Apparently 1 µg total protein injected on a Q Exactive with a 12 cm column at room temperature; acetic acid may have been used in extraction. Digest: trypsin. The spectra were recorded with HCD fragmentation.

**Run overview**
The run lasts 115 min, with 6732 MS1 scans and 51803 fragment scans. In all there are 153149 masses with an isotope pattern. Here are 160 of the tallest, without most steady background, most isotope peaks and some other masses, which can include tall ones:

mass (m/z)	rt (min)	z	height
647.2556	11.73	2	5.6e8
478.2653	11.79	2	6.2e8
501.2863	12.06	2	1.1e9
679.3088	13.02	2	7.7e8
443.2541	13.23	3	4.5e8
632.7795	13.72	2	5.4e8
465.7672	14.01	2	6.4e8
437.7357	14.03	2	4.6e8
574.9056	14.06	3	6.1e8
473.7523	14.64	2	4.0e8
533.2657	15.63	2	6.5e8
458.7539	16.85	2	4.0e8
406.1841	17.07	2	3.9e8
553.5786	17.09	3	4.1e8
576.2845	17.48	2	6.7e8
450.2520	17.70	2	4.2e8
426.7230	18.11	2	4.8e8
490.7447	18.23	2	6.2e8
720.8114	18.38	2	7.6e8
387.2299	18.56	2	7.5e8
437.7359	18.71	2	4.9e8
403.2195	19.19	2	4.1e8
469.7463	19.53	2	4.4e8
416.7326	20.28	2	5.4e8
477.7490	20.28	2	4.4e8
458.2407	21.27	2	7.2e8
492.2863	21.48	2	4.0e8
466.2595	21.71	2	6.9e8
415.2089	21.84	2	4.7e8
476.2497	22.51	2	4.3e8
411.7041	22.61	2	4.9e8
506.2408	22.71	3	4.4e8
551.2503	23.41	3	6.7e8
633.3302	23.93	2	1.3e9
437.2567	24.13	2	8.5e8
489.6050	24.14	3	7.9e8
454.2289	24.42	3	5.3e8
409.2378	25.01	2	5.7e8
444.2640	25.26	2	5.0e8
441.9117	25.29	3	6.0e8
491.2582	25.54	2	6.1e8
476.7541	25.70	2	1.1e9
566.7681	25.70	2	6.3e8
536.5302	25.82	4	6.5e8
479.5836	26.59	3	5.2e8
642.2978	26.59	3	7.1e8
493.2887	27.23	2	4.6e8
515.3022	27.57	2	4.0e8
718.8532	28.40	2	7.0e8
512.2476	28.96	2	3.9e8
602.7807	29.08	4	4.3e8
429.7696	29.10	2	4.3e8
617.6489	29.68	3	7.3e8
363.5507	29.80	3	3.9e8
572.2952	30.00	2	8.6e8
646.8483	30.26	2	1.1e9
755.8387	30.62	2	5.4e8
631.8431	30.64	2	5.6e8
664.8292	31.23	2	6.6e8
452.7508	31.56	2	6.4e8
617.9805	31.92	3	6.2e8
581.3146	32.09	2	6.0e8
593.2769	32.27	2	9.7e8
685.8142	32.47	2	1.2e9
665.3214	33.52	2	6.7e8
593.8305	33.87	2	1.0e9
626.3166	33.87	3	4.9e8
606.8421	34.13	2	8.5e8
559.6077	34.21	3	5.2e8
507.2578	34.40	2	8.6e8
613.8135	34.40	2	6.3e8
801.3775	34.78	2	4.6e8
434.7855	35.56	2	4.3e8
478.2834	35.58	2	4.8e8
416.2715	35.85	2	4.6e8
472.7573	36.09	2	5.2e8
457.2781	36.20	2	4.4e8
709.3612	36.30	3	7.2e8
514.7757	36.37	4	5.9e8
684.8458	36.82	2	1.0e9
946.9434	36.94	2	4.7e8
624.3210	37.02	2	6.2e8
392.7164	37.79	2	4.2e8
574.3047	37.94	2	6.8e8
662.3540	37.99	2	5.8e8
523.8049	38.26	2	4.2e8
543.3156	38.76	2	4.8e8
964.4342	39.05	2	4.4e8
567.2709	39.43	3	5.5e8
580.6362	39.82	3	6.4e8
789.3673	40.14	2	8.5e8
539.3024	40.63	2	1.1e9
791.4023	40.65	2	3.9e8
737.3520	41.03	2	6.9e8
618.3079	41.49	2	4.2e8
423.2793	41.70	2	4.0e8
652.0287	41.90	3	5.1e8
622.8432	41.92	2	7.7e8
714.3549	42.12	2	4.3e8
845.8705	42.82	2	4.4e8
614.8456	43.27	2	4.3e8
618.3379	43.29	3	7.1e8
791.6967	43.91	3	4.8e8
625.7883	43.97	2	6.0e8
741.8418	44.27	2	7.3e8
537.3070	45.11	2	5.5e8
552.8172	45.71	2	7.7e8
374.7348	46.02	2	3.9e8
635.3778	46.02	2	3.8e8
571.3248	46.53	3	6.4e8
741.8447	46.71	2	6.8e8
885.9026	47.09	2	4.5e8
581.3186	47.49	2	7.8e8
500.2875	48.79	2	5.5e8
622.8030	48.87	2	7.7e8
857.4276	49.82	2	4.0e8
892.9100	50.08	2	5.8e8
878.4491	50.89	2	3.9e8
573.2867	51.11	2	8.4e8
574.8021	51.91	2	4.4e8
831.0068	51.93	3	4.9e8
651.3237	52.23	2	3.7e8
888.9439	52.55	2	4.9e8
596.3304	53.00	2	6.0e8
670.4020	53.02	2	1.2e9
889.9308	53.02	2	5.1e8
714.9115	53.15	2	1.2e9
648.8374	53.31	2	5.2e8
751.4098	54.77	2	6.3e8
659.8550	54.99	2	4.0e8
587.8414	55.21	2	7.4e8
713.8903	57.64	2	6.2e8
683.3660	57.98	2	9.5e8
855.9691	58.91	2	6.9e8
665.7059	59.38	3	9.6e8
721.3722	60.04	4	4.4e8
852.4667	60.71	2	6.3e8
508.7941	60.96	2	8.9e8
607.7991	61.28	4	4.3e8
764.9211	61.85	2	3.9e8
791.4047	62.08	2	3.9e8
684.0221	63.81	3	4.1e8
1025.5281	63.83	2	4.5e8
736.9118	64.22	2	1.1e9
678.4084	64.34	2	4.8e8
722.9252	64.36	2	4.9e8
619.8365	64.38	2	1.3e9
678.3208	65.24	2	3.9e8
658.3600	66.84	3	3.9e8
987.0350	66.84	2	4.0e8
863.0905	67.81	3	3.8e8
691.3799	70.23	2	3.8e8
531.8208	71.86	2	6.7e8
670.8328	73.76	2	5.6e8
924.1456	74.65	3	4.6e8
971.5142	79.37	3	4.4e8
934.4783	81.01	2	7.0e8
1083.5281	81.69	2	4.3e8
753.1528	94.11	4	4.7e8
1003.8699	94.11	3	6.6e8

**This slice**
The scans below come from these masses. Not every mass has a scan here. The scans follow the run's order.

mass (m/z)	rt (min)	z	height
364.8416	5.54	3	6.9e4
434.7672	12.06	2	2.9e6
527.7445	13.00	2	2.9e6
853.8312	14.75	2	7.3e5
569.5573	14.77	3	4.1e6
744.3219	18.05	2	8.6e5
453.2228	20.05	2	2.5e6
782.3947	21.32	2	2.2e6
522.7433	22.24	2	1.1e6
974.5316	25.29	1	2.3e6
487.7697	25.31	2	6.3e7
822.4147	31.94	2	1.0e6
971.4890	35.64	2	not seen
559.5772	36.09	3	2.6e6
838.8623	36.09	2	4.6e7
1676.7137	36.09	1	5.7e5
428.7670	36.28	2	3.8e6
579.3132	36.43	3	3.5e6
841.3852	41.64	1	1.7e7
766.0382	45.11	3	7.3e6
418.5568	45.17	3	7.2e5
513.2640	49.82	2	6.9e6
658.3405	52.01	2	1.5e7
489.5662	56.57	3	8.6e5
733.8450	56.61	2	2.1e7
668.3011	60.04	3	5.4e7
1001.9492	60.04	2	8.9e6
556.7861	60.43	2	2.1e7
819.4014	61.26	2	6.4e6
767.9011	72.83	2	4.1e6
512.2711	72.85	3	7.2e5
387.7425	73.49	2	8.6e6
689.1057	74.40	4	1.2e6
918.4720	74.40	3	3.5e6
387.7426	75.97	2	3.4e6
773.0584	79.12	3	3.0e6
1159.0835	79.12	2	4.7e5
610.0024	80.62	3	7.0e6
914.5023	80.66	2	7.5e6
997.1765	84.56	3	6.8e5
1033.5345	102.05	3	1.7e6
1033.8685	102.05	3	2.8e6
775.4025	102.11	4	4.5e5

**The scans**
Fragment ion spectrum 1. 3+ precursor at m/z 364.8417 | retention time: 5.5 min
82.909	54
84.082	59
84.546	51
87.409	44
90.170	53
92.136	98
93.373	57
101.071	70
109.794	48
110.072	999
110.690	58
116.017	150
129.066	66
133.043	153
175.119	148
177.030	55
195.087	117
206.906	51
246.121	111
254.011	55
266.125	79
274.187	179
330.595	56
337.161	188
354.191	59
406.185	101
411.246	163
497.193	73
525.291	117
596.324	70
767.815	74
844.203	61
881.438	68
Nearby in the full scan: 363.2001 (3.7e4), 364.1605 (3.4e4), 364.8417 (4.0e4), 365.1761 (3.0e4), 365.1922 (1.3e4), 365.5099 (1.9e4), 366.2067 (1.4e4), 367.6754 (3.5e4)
Labelled peaks: 175.119 [y1+], 274.187 [y2+], 411.246 [y3+], 525.291 [y4+], 596.324 [y5+], 195.087 [b2+], 266.125 [b3+], 337.161 [b4+], 497.193 [b5+], 101.071 [internal GA-CO], 129.066 [internal GA], 110.072 [imm(H)], 133.043 [imm(C(cam))]
Candidate peptides:
  HGAAC[Carbamidomethyl]ANHVR (0.99)

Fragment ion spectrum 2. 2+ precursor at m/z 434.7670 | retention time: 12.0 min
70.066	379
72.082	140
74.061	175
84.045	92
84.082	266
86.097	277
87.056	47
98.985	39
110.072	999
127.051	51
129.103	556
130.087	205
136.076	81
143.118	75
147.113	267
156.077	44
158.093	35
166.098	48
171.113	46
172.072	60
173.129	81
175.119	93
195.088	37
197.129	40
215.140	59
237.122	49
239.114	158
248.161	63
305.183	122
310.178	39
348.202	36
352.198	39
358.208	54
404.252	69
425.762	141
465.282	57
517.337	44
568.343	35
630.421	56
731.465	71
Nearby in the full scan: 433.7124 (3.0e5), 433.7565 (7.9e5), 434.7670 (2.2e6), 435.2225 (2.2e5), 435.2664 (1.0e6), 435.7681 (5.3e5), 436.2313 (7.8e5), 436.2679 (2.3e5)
Labelled peaks: 147.113 [y1+], 248.161 [y2+], 305.183 [y3+], 404.252 [y4+], 517.337 [y5+], 630.421 [y6+], 731.465 [y7+], 239.114 [b2+], 352.198 [b3+], 465.282 [b4+], 129.103 [y1-H2O+], 130.087 [y1-NH3+], 425.762 [parent-H2O++], 197.129 [internal TI-H2O], 215.140 [internal TI], 72.082 [imm(V)], 74.061 [imm(T)], 84.082 [imm(K-NH3)], 86.097 [imm(L/I)], 110.072 [imm(H)]
Candidate peptides:
  HTILVGTK (0.99)

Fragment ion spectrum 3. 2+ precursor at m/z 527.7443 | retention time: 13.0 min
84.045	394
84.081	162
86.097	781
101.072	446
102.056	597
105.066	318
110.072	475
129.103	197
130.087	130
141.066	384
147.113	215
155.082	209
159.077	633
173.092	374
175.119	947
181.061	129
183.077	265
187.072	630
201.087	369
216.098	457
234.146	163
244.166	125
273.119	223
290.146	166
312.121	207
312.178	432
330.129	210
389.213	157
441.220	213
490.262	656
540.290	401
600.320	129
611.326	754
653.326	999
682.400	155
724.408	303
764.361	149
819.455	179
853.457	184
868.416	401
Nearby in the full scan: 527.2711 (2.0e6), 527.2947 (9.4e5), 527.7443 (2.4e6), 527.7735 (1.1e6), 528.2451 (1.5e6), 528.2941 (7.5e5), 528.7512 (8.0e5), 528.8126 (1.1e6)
Labelled peaks: 175.119 [y1+], 290.146 [y2+], 389.213 [y3+], 490.262 [y4+], 653.326 [y5+], 868.416 [y7+], 187.072 [b2+], 273.119 [y2-NH3+], 764.361 [y6-NH3+], 159.077 [a2+], 84.045 [imm(E-H2O)], 101.072 [imm(Q)], 102.056 [imm(E)]
Candidate peptides:
  GESQYTVDR (0.99)
Probable second peptide in the scan: EAELAVEHR, charge 2, m/z 527.27; its peaks: 201.087 [b2+], 312.178 [y2+], 330.129 [b3+], 441.220 [y3+], 540.290 [y4+], 611.326 [y5+], 724.408 [y6+], 853.457 [y7+]

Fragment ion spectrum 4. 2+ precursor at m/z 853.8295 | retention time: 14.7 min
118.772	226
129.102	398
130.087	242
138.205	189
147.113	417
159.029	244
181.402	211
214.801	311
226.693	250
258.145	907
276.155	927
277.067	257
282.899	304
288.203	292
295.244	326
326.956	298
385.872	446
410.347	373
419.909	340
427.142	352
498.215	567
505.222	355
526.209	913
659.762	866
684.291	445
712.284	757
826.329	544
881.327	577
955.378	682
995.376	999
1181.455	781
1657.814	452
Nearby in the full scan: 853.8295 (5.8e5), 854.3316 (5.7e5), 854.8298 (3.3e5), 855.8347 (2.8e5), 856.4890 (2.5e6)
Labelled peaks: 147.113 [y1+], 276.155 [y2+], 505.222 [y4+], 881.327 [y7+], 995.376 [y8+], 1181.455 [y9+], 659.762 [y10++], 526.209 [b4+], 712.284 [b5+], 826.329 [b6+], 955.378 [b7+], 129.102 [y1-H2O+], 130.087 [y1-NH3+], 258.145 [y2-H2O+], 498.215 [a4+], 684.291 [a5+], 427.142 [internal C[Carbamidomethyl]EH]
Candidate peptides:
  VC[Carbamidomethyl]EHWNEC[Carbamidomethyl]SNDEK (0.99)

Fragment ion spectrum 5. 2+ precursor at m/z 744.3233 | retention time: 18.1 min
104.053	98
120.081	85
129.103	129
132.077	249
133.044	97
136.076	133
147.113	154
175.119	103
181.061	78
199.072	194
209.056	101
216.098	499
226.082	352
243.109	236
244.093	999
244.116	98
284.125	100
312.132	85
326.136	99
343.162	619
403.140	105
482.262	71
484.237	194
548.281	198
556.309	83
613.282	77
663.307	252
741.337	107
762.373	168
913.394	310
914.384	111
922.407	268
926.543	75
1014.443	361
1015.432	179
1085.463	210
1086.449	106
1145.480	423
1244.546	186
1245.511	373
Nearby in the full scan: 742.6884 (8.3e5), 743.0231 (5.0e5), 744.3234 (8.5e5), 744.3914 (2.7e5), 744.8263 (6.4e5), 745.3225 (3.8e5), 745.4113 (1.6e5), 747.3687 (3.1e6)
Labelled peaks: 147.113 [y1+], 484.237 [y4+], 613.282 [y5+], 741.337 [y6+], 913.394 [y8+], 1014.443 [y9+], 1145.480 [y10+], 1244.546 [y11+], 244.093 [b2+], 343.162 [b3+], 129.103 [y1-H2O+], 226.082 [b2-H2O+], 326.136 [b3-NH3+], 216.098 [a2+], 104.053 [imm(M)], 136.076 [imm(Y)]
Candidate peptides:
  NEVMTGDQESSYK (0.99)

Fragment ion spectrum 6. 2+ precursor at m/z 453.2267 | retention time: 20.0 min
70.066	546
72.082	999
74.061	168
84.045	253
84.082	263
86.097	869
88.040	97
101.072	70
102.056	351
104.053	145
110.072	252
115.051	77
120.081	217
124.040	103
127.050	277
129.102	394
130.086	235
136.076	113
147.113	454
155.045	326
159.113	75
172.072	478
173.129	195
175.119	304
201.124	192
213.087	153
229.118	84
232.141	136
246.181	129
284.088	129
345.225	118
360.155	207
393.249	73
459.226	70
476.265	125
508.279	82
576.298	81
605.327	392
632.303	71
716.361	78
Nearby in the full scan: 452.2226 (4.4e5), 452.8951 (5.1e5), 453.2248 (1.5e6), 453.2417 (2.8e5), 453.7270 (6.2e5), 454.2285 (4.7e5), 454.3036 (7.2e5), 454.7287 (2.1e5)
Labelled peaks: 147.113 [y1+], 246.181 [y2+], 393.249 [y3+], 508.279 [y4+], 605.327 [y5+], 172.072 [b2+], 129.102 [y1-H2O+], 130.086 [y1-NH3+], 716.361 [y6-H2O+], 155.045 [b2-NH3+], 284.088 [b3-NH3+], 213.087 [internal PD], 360.155 [internal PDF], 459.226 [internal PDFV], 70.066 [imm(P)], 72.082 [imm(V)], 84.045 [imm(E-H2O)], 84.082 [imm(K-NH3)], 88.040 [imm(D)], 102.056 [imm(E)], 120.081 [imm(F)]
Candidate peptides:
  GNEPDFVK (0.90)

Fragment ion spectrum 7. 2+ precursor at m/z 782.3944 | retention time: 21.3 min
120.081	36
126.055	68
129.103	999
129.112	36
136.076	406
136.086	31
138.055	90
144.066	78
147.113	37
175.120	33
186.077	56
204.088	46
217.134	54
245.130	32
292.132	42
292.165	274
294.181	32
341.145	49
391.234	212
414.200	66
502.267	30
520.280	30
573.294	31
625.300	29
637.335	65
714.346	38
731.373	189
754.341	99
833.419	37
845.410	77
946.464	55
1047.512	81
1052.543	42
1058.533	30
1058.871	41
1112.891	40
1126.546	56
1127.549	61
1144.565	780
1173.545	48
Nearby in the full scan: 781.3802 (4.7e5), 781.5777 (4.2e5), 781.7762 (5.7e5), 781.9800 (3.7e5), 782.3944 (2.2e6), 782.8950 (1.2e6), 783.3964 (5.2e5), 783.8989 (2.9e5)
Labelled peaks: 147.113 [y1+], 294.181 [y2+], 391.234 [y3+], 520.280 [y4+], 731.373 [y6+], 845.410 [y7+], 946.464 [y8+], 1047.512 [y9+], 1144.565 [y10+], 292.132 [b3+], 833.419 [b8+], 1173.545 [b11+], 129.103 [y1-H2O+], 502.267 [y4-H2O+], 714.346 [y6-NH3+], 1126.546 [y10-H2O+], 1127.549 [y10-NH3+], 217.134 [internal PF-CO], 245.130 [internal PF], 292.165 [internal YK], 341.145 [internal PNE], 414.200 [internal PTTN], 120.081 [imm(F)], 136.076 [imm(Y)]
Candidate peptides:
  GAYKPTTNPNEPFK (0.99)

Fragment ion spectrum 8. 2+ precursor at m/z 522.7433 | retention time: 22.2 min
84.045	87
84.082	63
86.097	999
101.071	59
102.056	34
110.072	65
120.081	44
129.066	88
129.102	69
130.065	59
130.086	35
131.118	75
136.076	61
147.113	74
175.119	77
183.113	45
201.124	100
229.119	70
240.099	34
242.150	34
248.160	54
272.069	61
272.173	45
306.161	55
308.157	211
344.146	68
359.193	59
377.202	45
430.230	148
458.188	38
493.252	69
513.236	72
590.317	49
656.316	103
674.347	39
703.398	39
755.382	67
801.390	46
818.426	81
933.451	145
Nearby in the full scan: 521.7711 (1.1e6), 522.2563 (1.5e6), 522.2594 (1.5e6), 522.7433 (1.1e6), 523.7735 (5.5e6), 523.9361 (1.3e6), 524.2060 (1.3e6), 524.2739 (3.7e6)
Labelled peaks: 175.119 [y1+], 493.252 [y4+], 656.316 [y5+], 755.382 [y6+], 272.069 [b2-NH3+], 101.071 [a1+], 513.236 [parent-H2O++], 84.045 [imm(Q-NH3)], 120.081 [imm(F)], 136.076 [imm(Y)]
Candidate peptides:
  QC[Carbamidomethyl]VYFNGR as its M+1 isotope (0.85)

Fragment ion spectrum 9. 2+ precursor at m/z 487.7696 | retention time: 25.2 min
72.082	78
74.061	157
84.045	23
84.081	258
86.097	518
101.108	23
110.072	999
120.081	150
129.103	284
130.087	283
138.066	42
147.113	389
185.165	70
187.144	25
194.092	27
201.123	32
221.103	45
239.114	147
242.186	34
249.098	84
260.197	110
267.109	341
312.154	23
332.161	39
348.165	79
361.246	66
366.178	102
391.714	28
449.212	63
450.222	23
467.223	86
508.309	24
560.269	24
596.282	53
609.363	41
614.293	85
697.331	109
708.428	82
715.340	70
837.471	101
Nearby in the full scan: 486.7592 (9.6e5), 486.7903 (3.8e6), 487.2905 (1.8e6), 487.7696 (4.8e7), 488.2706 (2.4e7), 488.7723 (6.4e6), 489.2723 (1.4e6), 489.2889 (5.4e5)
Labelled peaks: 147.113 [y1+], 260.197 [y2+], 361.246 [y3+], 508.309 [y4+], 609.363 [y5+], 708.428 [y6+], 837.471 [y7+], 267.109 [b2+], 366.178 [b3+], 467.223 [b4+], 614.293 [b5+], 715.340 [b6+], 129.103 [y1-H2O+], 130.087 [y1-NH3+], 242.186 [y2-H2O+], 249.098 [b2-H2O+], 348.165 [b3-H2O+], 449.212 [b4-H2O+], 596.282 [b5-H2O+], 697.331 [b6-H2O+], 239.114 [a2+], 201.123 [internal VT], 72.082 [imm(V)], 74.061 [imm(T)], 84.045 [imm(E-H2O)], 84.081 [imm(K-NH3)], 86.097 [imm(L/I)], 101.108 [imm(K)], 110.072 [imm(H)], 120.081 [imm(F)]
Candidate peptides:
  HEVTFTLK (0.99)

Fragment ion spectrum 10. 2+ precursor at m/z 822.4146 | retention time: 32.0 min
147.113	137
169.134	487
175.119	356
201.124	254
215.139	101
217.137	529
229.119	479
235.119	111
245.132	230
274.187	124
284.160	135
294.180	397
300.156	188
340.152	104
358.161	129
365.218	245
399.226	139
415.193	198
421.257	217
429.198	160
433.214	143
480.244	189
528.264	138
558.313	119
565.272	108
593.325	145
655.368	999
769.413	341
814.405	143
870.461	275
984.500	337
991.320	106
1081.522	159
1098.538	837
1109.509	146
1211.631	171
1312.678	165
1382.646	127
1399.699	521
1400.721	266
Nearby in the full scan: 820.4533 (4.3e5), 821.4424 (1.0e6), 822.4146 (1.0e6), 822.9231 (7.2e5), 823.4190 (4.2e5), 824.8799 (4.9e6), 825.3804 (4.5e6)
Labelled peaks: 175.119 [y1+], 274.187 [y2+], 421.257 [y3+], 558.313 [y4+], 655.368 [y5+], 769.413 [y6+], 870.461 [y7+], 984.500 [y8+], 1098.538 [y9+], 1211.631 [y10+], 1312.678 [y11+], 1399.699 [y12+], 245.132 [b2+], 433.214 [b4+], 1081.522 [y9-NH3+], 217.137 [a2+], 215.139 [internal TL], 235.119 [internal PH]
Candidate peptides:
  LMSTLNNTNPHFVR (0.90)

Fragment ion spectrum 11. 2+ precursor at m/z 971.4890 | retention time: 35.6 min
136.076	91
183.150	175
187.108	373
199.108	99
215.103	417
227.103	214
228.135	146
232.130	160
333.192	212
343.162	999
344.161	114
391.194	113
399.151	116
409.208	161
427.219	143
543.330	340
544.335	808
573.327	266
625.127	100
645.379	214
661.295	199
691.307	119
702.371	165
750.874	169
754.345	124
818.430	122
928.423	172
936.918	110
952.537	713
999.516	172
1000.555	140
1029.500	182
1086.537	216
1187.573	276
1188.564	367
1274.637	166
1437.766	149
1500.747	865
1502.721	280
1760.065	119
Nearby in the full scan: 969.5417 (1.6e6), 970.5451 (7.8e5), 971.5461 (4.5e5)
Labelled peaks: 573.327 [y5+], 702.371 [y6+], 999.516 [y9+], 1274.637 [y12+], 1500.747 [y14+], 750.874 [y14++], 215.103 [b2+], 343.162 [b3+], 187.108 [a2+], 427.219 [internal VPET]
Candidate peptides:
  DVQVPETSSPTVEPTVEK (0.90)

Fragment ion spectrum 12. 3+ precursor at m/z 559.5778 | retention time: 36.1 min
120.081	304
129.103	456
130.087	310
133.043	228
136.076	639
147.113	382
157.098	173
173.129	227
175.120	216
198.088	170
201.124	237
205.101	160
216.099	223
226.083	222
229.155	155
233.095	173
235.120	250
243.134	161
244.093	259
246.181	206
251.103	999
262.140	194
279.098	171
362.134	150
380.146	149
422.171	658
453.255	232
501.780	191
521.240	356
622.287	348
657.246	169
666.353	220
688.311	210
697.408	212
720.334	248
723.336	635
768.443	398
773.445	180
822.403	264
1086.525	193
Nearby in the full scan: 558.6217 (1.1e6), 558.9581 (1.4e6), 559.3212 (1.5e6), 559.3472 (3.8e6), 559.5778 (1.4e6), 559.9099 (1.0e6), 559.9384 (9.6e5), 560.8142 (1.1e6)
Labelled peaks: 147.113 [y1+], 262.140 [y2+], 422.171 [y3+], 521.240 [y4+], 622.287 [y5+], 723.336 [y6+], 822.403 [y7+], 279.098 [b2+], 380.146 [b3+], 129.103 [y1-H2O+], 130.087 [y1-NH3+], 362.134 [b3-H2O+], 251.103 [a2+], 173.129 [internal VT-CO], 198.088 [internal NT-H2O], 201.124 [internal VT], 205.101 [internal TM-CO], 216.099 [internal NT], 233.095 [internal TM], 133.043 [imm(C(cam))], 136.076 [imm(Y)]
Candidate peptides:
  DYTMNTEVTTVC[Carbamidomethyl]DK (0.99)

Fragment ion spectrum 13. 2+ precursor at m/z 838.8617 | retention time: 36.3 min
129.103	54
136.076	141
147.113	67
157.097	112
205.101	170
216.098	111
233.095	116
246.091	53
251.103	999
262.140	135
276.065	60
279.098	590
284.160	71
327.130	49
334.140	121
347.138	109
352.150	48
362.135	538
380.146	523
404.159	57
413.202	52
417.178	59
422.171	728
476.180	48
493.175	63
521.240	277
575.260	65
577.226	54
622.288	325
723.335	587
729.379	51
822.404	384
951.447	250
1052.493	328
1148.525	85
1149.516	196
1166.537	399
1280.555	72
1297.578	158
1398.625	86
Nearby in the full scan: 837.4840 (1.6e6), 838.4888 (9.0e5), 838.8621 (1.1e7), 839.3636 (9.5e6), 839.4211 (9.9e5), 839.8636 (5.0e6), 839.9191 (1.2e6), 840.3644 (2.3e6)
The same neutral mass as scan 12, at another charge and at about the same time. Recurring here: scan 12's b3+, y1+, y2+, y3+, y4+, y5+, y6+ and y7+.
Labelled peaks: 147.113 [y1+], 262.140 [y2+], 422.171 [y3+], 521.240 [y4+], 622.288 [y5+], 723.335 [y6+], 822.404 [y7+], 951.447 [y8+], 1052.493 [y9+], 1166.537 [y10+], 1297.578 [y11+], 1398.625 [y12+], 279.098 [b2+], 380.146 [b3+], 129.103 [y1-H2O+], 404.159 [y3-H2O+], 1148.525 [y10-H2O+], 1149.516 [y10-NH3+], 575.260 [y10-NH3++], 1280.555 [y11-NH3+], 362.135 [b3-H2O+], 493.175 [b4-H2O+], 251.103 [a2+], 352.150 [a3+], 205.101 [internal TM-CO], 216.098 [internal NT], 233.095 [internal TM], 246.091 [internal MN], 276.065 [internal C[Carbamidomethyl]D], 347.138 [internal TMN], 476.180 [internal MNTE], 136.076 [imm(Y)]
Candidate peptides:
  DYTMNTEVTTVC[Carbamidomethyl]DK (0.99)

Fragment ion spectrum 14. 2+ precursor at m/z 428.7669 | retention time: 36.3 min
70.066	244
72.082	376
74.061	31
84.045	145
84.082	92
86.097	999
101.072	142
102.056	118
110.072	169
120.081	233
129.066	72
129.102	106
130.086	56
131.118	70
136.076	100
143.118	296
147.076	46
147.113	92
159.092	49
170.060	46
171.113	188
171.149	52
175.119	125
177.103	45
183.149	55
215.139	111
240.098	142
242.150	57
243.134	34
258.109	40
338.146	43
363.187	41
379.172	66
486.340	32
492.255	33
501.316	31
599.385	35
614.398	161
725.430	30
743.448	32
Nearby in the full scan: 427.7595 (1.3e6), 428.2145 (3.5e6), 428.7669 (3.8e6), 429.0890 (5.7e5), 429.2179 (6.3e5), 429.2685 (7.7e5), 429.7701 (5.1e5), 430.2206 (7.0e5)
Labelled peaks: 175.119 [y1+], 486.340 [y4+], 614.398 [y5+], 743.448 [y6+], 243.134 [b2+], 725.430 [y6-H2O+], 215.139 [a2+], 72.082 [imm(V)], 84.045 [imm(E-H2O)], 86.097 [imm(L/I)], 101.072 [imm(Q)], 102.056 [imm(E)]
Candidate peptides:
  LEQIVVR (0.40)
  LELNLVR (0.15)
  IELTPKR (0.05)

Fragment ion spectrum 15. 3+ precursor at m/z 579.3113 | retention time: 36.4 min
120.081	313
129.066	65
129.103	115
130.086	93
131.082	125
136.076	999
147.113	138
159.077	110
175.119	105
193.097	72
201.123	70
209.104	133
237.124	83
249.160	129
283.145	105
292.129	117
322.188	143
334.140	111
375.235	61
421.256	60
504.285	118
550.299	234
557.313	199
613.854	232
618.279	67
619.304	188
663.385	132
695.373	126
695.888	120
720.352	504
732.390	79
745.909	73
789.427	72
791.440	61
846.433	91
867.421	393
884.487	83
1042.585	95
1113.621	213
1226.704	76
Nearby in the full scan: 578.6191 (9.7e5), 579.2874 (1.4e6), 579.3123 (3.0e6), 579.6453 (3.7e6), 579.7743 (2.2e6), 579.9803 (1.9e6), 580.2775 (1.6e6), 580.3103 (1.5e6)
Labelled peaks: 147.113 [y1+], 1042.585 [y8+], 1113.621 [y9+], 557.313 [y9++], 1226.704 [y10+], 613.854 [y10++], 745.909 [y12++], 789.427 [y13++], 159.077 [b2+], 129.103 [y1-H2O+], 130.086 [y1-NH3+], 131.082 [a2+], 136.076 [imm(Y)]
Candidate peptides:
  ASSTYIATNRPWQIK (0.99)
Probable second peptide in the scan: AGYFTDESLR, charge 2, m/z 579.78; its peaks: 129.066 [b2+], 175.119 [y1+], 292.129 [b3+], 375.235 [y3+], 619.304 [y5+], 720.352 [y6+], 867.421 [y7+]

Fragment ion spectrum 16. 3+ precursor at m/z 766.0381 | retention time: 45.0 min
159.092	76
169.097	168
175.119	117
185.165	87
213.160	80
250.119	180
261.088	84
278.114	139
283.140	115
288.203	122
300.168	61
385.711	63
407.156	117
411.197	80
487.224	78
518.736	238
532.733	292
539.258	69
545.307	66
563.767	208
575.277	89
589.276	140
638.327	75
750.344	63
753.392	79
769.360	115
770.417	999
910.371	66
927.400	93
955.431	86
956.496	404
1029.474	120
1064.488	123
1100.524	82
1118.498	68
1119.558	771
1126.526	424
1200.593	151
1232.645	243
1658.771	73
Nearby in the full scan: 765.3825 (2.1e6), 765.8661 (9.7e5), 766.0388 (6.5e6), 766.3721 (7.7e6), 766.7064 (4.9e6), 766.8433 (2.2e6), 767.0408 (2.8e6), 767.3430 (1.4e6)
Labelled peaks: 175.119 [y1+], 288.203 [y2+], 545.307 [y4+], 770.417 [y6+], 385.711 [y6++], 956.496 [y7+], 1119.558 [y8+], 1232.645 [y9+], 1658.771 [y12+], 169.097 [b2+], 283.140 [b3+], 411.197 [b4+], 539.258 [b5+], 638.327 [b6+], 927.400 [b8+], 532.733 [b9++], 589.276 [b10++], 753.392 [y6-NH3+], 750.344 [b7-NH3+], 910.371 [b8-NH3+], 159.092 [imm(W)]
Candidate peptides:
  PANQQVEC[Carbamidomethyl]HIYWPQQELR (0.99)

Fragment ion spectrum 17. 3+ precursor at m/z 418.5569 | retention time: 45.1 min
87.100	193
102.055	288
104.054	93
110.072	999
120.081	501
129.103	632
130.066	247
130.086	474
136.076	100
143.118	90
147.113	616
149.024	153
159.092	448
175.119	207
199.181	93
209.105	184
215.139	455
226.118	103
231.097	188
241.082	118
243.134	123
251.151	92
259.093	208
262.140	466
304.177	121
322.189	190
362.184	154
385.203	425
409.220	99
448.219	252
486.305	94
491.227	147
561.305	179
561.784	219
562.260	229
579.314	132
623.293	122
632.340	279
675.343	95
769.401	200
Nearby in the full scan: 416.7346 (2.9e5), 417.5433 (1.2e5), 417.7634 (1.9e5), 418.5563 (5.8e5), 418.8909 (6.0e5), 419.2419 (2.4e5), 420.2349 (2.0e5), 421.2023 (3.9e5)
Labelled peaks: 147.113 [y1+], 262.140 [y2+], 448.219 [y3+], 561.305 [y4+], 632.340 [y5+], 769.401 [y6+], 385.203 [y6++], 243.134 [b2+], 129.103 [y1-H2O+], 130.086 [y1-NH3+], 561.784 [y9-H2O++], 675.343 [b6-H2O+], 215.139 [a2+], 209.105 [internal HA], 231.097 [internal EE-CO], 241.082 [internal EE-H2O], 251.151 [internal LH], 259.093 [internal EE], 322.189 [internal LHA], 102.055 [imm(E)], 110.072 [imm(H)], 159.092 [imm(W)]
Candidate peptides:
  LEELHALWDK (0.99)

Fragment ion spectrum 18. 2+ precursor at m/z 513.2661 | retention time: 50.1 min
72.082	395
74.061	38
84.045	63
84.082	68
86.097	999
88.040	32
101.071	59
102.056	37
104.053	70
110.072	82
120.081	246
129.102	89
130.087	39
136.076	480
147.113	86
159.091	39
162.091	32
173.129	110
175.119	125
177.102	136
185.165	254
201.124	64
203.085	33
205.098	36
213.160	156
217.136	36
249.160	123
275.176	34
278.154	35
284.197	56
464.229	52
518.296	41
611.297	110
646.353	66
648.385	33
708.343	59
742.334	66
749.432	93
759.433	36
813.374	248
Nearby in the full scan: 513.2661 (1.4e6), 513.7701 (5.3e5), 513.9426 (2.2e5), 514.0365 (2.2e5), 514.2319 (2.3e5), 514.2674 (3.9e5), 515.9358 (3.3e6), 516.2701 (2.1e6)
Labelled peaks: 175.119 [y1+], 464.229 [y4+], 611.297 [y5+], 742.334 [y6+], 813.374 [y7+], 213.160 [b2+], 284.197 [b3+], 185.165 [a2+], 203.085 [internal AM], 72.082 [imm(V)], 86.097 [imm(L/I)], 104.053 [imm(M)], 120.081 [imm(F)]
Candidate peptides:
  VLAMFASMR (0.99)

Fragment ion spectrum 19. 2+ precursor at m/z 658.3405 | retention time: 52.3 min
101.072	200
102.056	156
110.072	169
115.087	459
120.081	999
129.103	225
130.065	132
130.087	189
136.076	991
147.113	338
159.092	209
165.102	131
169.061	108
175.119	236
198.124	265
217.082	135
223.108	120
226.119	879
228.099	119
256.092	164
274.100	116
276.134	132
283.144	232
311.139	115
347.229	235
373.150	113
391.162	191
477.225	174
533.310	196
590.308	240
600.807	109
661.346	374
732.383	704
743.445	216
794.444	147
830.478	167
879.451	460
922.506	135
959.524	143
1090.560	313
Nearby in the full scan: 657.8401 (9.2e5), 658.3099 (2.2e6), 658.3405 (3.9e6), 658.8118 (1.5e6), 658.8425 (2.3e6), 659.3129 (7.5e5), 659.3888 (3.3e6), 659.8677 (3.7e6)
Labelled peaks: 147.113 [y1+], 347.229 [y3+], 533.310 [y4+], 743.445 [y6+], 830.478 [y7+], 959.524 [y8+], 1090.560 [y9+], 226.119 [b2+], 129.103 [y1-H2O+], 130.087 [y1-NH3+], 600.807 [y10-H2O++], 198.124 [a2+], 101.072 [imm(Q)], 102.056 [imm(E)], 159.092 [imm(W)]
Candidate peptides:
  PQMESPLWSIK (0.99)

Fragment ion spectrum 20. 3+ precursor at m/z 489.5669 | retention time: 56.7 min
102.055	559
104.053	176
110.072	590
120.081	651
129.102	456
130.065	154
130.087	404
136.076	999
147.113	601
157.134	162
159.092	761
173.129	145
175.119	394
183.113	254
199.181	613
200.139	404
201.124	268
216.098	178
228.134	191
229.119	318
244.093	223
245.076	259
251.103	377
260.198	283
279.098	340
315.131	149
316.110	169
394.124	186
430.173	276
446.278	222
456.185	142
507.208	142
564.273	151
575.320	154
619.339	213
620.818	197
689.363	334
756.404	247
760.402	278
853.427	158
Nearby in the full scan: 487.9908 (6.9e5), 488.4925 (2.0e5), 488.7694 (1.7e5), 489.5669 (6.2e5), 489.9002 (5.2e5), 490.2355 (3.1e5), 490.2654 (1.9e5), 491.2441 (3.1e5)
Labelled peaks: 147.113 [y1+], 260.198 [y2+], 446.278 [y3+], 575.320 [y4+], 689.363 [y5+], 760.402 [y6+], 229.119 [b2+], 507.208 [b4+], 129.102 [y1-H2O+], 130.087 [y1-NH3+], 201.124 [a2+], 315.131 [internal ANE], 394.124 [internal DYD], 430.173 [internal NEW], 102.055 [imm(E)], 136.076 [imm(Y)], 159.092 [imm(W)]
Candidate peptides:
  LDYDEAANEWLK (0.99)

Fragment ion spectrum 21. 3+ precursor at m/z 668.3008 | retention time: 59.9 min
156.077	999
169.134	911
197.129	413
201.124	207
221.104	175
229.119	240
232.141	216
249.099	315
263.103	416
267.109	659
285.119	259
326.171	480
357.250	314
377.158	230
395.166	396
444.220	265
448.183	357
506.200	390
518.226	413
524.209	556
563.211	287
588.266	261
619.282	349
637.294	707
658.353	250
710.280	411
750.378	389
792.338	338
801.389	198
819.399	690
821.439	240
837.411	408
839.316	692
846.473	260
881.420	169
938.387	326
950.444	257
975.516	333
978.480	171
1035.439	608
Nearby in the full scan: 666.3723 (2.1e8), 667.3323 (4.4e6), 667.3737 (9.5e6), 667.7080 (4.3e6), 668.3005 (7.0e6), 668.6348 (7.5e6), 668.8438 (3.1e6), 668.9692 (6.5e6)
Labelled peaks: 156.077 [y1+], 285.119 [y2+], 448.183 [y3+], 563.211 [y4+], 710.280 [y5+], 839.316 [y6+], 938.387 [y7+], 1035.439 [y8+], 518.226 [y8++], 267.109 [b2+], 395.166 [b3+], 524.209 [b4+], 637.294 [b5+], 750.378 [b6+], 837.411 [b7+], 249.099 [b2-H2O+], 377.158 [b3-H2O+], 506.200 [b4-H2O+], 619.282 [b5-H2O+], 819.399 [b7-H2O+], 950.444 [b8-H2O+], 169.134 [internal PV-CO], 197.129 [internal PV], 201.124 [internal LS], 229.119 [internal VE], 263.103 [internal FD], 326.171 [internal PVE], 588.266 [internal PVEFD]
Candidate peptides:
  EHQELLSMPVEFDYEH (0.99)

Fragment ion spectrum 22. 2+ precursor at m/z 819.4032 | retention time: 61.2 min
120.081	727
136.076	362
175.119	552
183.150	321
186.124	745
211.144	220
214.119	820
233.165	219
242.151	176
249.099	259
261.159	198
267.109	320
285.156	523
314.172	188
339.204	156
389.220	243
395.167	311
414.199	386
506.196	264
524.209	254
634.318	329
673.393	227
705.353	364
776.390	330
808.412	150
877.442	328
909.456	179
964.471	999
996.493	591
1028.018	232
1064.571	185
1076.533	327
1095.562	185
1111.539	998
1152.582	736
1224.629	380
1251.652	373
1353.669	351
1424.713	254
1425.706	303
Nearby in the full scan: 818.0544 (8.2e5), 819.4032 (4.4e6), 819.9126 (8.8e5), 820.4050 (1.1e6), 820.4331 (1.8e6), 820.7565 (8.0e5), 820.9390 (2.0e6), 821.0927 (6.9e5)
Labelled peaks: 175.119 [y1+], 634.318 [y6+], 705.353 [y7+], 776.390 [y8+], 877.442 [y9+], 964.471 [y10+], 1111.539 [y11+], 1224.629 [y12+], 1353.669 [y13+], 1424.713 [y14+], 214.119 [b2+], 285.156 [b3+], 414.199 [b4+], 186.124 [a2+], 233.165 [internal LF-CO], 261.159 [internal LF], 314.172 [internal AEL], 120.081 [imm(F)], 1425.706 [y14+ iso1]
Candidate peptides:
  NVAELFSTAASAATER (0.90)

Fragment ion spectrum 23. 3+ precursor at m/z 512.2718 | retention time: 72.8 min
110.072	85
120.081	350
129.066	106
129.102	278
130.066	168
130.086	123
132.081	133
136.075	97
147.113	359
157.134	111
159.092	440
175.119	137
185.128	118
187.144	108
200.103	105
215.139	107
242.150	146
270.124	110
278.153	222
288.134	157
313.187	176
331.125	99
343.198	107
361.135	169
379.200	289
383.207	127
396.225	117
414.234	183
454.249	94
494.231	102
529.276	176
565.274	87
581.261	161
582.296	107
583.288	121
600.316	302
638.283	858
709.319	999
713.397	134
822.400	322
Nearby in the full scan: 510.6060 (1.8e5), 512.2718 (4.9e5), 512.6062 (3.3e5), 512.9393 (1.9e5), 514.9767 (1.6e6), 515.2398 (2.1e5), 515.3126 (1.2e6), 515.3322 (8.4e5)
Labelled peaks: 147.113 [y1+], 278.153 [y2+], 379.200 [y3+], 494.231 [y4+], 581.261 [y5+], 638.283 [y6+], 709.319 [y7+], 822.400 [y8+], 288.134 [b2+], 529.276 [b4+], 600.316 [b5+], 713.397 [b6+], 129.102 [y1-H2O+], 130.086 [y1-NH3+], 270.124 [b2-H2O+], 383.207 [b3-H2O+], 582.296 [b5-H2O+], 583.288 [b5-NH3+], 129.066 [internal AG], 157.134 [internal AL-CO], 185.128 [internal AL], 187.144 [internal TL-CO], 200.103 [internal QA], 215.139 [internal TL], 242.150 [internal LQ], 313.187 [internal LQA], 331.125 [internal AGSD], 343.198 [internal TLQ], 361.135 [internal GSDT], 414.234 [internal TLQA], 159.092 [imm(W)]
Candidate peptides:
  WTLQALLAGSDTMK (0.99)

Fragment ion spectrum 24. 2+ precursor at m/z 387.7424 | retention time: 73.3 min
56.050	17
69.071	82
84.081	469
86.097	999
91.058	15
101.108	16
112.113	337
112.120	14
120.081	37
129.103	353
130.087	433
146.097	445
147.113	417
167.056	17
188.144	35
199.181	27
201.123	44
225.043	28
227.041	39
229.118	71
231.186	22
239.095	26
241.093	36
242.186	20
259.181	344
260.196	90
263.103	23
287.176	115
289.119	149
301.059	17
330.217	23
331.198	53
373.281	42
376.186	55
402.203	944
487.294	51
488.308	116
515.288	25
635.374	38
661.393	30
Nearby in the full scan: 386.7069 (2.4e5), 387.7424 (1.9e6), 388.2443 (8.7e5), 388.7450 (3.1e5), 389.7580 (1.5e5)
Labelled peaks: 147.113 [y1+], 260.196 [y2+], 373.281 [y3+], 488.308 [y4+], 287.176 [b3+], 402.203 [b4+], 515.288 [b5+], 129.103 [y1-H2O+], 130.087 [y1-NH3+], 242.186 [y2-H2O+], 259.181 [a3+], 201.123 [internal DL-CO], 229.118 [internal DL], 84.081 [imm(K-NH3)], 86.097 [imm(L/I)], 101.108 [imm(K)]
Candidate peptides:
  SKADLLK (0.35)

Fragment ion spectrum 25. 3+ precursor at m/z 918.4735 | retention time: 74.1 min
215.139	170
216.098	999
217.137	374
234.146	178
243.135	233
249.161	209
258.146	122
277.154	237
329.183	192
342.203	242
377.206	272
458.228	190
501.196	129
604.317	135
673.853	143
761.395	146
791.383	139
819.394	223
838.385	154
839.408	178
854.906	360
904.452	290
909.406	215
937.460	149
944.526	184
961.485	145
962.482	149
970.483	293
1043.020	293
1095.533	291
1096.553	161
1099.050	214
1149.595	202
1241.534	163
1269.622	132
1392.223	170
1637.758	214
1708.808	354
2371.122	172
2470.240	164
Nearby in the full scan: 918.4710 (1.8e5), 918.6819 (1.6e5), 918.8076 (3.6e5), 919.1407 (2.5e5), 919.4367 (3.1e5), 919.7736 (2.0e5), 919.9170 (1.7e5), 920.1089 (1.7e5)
Labelled peaks: 377.206 [y3+], 970.483 [y8+], 1637.758 [y15+], 819.394 [y15++], 1708.808 [y16+], 854.906 [y16++], 904.452 [y17++], 1099.050 [y20++], 216.098 [b2+], 329.183 [b3+], 458.228 [b4+], 258.146 [y2-H2O+], 215.139 [internal LT], 243.135 [internal IE], 249.161 [internal LY-CO], 277.154 [internal LY], 342.203 [internal IEV]
Candidate peptides:
  SQIEVLYLVAGATSDHVYTESLTEK (0.90)

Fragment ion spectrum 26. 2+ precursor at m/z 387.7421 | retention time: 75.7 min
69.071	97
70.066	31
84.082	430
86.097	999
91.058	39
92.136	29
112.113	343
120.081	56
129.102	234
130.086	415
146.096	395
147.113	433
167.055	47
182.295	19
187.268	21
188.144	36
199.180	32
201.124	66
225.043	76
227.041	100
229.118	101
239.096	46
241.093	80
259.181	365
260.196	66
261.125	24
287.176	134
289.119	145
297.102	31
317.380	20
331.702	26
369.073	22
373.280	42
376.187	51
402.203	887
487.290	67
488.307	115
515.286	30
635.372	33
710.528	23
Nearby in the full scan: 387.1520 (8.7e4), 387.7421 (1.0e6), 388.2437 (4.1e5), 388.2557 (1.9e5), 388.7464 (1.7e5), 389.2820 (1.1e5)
Labelled peaks: 147.113 [y1+], 260.196 [y2+], 373.280 [y3+], 488.307 [y4+], 287.176 [b3+], 402.203 [b4+], 515.286 [b5+], 129.102 [y1-H2O+], 130.086 [y1-NH3+], 259.181 [a3+], 487.290 [a5+], 201.124 [internal DL-CO], 229.118 [internal DL], 84.082 [imm(K-NH3)], 86.097 [imm(L/I)]
Candidate peptides:
  SKADLLK (0.35)

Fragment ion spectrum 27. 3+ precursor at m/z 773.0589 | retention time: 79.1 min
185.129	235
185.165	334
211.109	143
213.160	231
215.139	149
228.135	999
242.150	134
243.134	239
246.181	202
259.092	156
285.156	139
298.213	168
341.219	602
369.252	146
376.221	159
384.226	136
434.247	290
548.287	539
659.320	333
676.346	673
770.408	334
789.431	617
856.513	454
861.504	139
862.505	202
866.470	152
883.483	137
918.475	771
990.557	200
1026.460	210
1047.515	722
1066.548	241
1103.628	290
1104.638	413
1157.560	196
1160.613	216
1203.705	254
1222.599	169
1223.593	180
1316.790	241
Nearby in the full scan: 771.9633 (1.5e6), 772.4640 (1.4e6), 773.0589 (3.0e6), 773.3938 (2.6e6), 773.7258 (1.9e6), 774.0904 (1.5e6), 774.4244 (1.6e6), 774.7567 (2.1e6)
Labelled peaks: 246.181 [y2+], 434.247 [y4+], 548.287 [y5+], 676.346 [y6+], 789.431 [y7+], 918.475 [y8+], 1047.515 [y9+], 1160.613 [y10+], 213.160 [b2+], 384.226 [b4+], 770.408 [b8+], 883.483 [b9+], 1157.560 [b12+], 659.320 [y6-NH3+], 866.470 [b9-NH3+], 185.165 [a2+], 185.129 [internal LA], 215.139 [internal LE-CO], 242.150 [internal IQ], 243.134 [internal LE], 259.092 [internal EE], 285.156 [internal GNL]
Candidate peptides:
  LVGNLASDLGGC[Carbamidomethyl]LEEIQNGMVK (0.99)
Probable second peptide in the scan: VQLVIETTLAVAGTK, charge 2, m/z 771.96; its peaks: 228.135 [b2+], 341.219 [b3+], 376.221 [y4+], 861.504 [y9+], 1103.628 [y11+]

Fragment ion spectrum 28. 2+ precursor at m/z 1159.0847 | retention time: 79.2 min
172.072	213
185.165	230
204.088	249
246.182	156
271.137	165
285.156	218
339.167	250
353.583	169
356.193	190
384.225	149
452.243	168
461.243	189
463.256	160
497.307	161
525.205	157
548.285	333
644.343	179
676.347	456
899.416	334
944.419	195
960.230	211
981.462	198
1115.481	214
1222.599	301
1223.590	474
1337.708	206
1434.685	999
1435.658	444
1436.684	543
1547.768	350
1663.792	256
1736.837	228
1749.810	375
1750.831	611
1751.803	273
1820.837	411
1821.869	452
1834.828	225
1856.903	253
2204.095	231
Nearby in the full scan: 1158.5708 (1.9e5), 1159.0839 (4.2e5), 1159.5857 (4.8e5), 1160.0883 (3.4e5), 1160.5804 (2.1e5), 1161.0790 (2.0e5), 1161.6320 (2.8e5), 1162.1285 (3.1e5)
Same neutral mass as scan 27, in a different charge state and at about the same time. Recurring here: that scan's b4+, y2+, y5+ and y6+.
Labelled peaks: 246.182 [y2+], 548.285 [y5+], 676.347 [y6+], 1434.685 [y13+], 1547.768 [y14+], 1749.810 [y16+], 1820.837 [y17+], 2204.095 [y21+], 384.225 [b4+], 497.307 [b5+], 185.165 [a2+], 285.156 [internal GNL], 356.193 [internal IQN]
Candidate peptides:
  LVGNLASDLGGC[Carbamidomethyl]LEEIQNGMVK (0.90)

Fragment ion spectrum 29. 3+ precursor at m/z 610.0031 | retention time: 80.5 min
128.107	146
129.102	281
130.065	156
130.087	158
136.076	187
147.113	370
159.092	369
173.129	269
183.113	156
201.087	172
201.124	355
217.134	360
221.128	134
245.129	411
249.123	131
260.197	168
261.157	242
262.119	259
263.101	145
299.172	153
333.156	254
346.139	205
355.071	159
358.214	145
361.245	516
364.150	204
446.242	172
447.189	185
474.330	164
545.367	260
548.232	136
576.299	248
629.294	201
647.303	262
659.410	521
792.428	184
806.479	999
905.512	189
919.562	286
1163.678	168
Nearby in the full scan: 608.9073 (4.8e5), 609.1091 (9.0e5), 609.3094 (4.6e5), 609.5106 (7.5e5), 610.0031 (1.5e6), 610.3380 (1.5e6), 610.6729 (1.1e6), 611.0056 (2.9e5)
Labelled peaks: 147.113 [y1+], 260.197 [y2+], 361.245 [y3+], 474.330 [y4+], 545.367 [y5+], 659.410 [y6+], 806.479 [y7+], 919.562 [y8+], 1163.678 [y10+], 201.124 [b2+], 129.102 [y1-H2O+], 130.087 [y1-NH3+], 183.113 [b2-H2O+], 647.303 [b6-H2O+], 173.129 [a2+], 217.134 [internal PF-CO], 221.128 [internal TF-CO], 245.129 [internal PF], 249.123 [internal TF], 262.119 [internal FN], 263.101 [internal FD], 299.172 [internal NAI], 333.156 [internal FNA], 346.139 [internal TFD-H2O], 358.214 [internal PFI], 364.150 [internal TFD], 446.242 [internal IFNA]
Candidate peptides:
  VTFDTTPFIFNAITIK (0.99)

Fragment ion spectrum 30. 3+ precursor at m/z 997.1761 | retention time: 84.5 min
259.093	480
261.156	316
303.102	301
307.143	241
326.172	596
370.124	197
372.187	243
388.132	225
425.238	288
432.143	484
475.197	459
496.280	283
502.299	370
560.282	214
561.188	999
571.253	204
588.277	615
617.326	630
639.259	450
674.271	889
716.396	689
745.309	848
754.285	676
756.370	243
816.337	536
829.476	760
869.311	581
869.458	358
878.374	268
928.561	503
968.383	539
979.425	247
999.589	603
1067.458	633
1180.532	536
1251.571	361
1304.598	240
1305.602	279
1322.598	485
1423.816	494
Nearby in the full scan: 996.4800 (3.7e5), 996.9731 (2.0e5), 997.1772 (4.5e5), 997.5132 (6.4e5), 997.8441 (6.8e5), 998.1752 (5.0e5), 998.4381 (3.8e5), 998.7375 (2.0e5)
Labelled peaks: 261.156 [y2+], 502.299 [y4+], 617.326 [y5+], 716.396 [y6+], 829.476 [y7+], 999.589 [y9+], 1423.816 [y13+], 475.197 [b4+], 588.277 [b5+], 756.370 [b7+], 869.458 [b8+], 372.187 [y3-NH3+], 571.253 [b5-NH3+], 326.172 [internal PLD], 425.238 [internal PLDV], 496.280 [internal PLDVA]
Candidate peptides:
  LSC[Carbamidomethyl]NLPALGTC[Carbamidomethyl]YDTPLDVAVLVDLQNK (0.90)

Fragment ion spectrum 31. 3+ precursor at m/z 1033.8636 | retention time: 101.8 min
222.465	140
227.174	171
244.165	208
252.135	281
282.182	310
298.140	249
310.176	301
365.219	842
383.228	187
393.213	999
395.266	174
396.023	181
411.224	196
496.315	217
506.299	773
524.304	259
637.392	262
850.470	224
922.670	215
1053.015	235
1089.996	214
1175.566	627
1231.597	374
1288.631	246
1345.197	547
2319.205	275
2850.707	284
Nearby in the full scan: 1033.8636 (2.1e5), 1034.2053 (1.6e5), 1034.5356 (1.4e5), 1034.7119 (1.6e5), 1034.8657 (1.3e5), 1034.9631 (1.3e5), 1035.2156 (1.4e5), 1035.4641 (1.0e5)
Labelled peaks: 310.176 [y2+], 850.470 [y7+], 1053.015 [y19++], 1231.597 [y22++], 298.140 [b3+], 411.224 [b4+], 524.304 [b5+], 637.392 [b6+], 393.213 [b4-H2O+], 506.299 [b5-H2O+], 383.228 [a4+], 496.315 [a5+], 227.174 [internal IL], 282.182 [internal PAI], 395.266 [internal PAIL]
Candidate peptides:
  EPAILLLDEATSALDTESEHLVQEAIYK as its M+1 isotope (0.55)

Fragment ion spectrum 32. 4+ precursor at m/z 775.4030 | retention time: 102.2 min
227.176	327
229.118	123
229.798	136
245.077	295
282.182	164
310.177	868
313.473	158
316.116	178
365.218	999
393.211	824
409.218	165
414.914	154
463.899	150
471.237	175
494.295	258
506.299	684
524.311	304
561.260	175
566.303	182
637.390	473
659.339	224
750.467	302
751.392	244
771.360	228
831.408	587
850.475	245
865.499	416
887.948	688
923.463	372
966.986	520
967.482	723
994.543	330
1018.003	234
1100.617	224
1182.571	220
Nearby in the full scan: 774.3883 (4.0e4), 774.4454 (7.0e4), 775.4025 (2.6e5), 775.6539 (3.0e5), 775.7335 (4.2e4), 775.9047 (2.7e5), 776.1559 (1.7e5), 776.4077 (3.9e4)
Labelled peaks: 310.177 [y2+], 494.295 [y4+], 751.392 [y6+], 850.475 [y7+], 1100.617 [y9+], 831.408 [y14++], 887.948 [y15++], 923.463 [y16++], 966.986 [y17++], 524.311 [b5+], 637.390 [b6+], 750.467 [b7+], 865.499 [b8+], 994.543 [b9+], 393.211 [b4-H2O+], 506.299 [b5-H2O+], 227.176 [internal IL], 229.118 [internal LD], 245.077 [internal DE], 282.182 [internal PAI], 316.116 [internal DEA], 967.482 [y17++ iso1]
Candidate peptides:
  EPAILLLDEATSALDTESEHLVQEAIYK (0.99)

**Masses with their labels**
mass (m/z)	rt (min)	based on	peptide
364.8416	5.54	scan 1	HGAAC[Carbamidomethyl]ANHVR
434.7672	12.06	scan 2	HTILVGTK
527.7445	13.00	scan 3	GESQYTVDR
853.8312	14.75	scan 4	VC[Carbamidomethyl]EHWNEC[Carbamidomethyl]SNDEK
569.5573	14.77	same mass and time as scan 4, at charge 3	VC[Carbamidomethyl]EHWNEC[Carbamidomethyl]SNDEK
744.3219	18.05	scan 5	NEVMTGDQESSYK
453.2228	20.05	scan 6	GNEPDFVK
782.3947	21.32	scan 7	GAYKPTTNPNEPFK
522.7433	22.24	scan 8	QC[Carbamidomethyl]VYFNGR as its M+1 isotope
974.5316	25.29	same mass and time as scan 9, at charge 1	HEVTFTLK
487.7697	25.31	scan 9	HEVTFTLK
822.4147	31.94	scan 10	LMSTLNNTNPHFVR
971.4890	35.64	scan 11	DVQVPETSSPTVEPTVEK
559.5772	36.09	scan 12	DYTMNTEVTTVC[Carbamidomethyl]DK
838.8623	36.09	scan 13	DYTMNTEVTTVC[Carbamidomethyl]DK
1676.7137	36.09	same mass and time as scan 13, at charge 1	DYTMNTEVTTVC[Carbamidomethyl]DK
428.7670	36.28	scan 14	LEQIVVR (only a guess)
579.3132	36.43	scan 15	ASSTYIATNRPWQIK
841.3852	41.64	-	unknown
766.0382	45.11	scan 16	PANQQVEC[Carbamidomethyl]HIYWPQQELR
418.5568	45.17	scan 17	LEELHALWDK
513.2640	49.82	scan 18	VLAMFASMR
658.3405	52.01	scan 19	PQMESPLWSIK
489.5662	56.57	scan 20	LDYDEAANEWLK
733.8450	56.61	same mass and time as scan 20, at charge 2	LDYDEAANEWLK
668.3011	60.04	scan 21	EHQELLSMPVEFDYEH
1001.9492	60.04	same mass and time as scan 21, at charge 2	EHQELLSMPVEFDYEH
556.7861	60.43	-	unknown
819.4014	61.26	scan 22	NVAELFSTAASAATER
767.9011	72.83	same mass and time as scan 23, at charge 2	WTLQALLAGSDTMK
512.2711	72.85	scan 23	WTLQALLAGSDTMK
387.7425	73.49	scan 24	SKADLLK (only a guess)
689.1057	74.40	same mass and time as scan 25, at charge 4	SQIEVLYLVAGATSDHVYTESLTEK
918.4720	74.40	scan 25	SQIEVLYLVAGATSDHVYTESLTEK
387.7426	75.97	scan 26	SKADLLK (only a guess)
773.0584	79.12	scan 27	LVGNLASDLGGC[Carbamidomethyl]LEEIQNGMVK
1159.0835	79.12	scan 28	LVGNLASDLGGC[Carbamidomethyl]LEEIQNGMVK
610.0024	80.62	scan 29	VTFDTTPFIFNAITIK
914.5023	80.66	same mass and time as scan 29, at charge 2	VTFDTTPFIFNAITIK
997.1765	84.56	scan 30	LSC[Carbamidomethyl]NLPALGTC[Carbamidomethyl]YDTPLDVAVLVDLQNK
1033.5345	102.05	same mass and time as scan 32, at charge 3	EPAILLLDEATSALDTESEHLVQEAIYK
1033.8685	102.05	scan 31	EPAILLLDEATSALDTESEHLVQEAIYK as its M+1 isotope (uncertain)
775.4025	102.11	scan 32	EPAILLLDEATSALDTESEHLVQEAIYK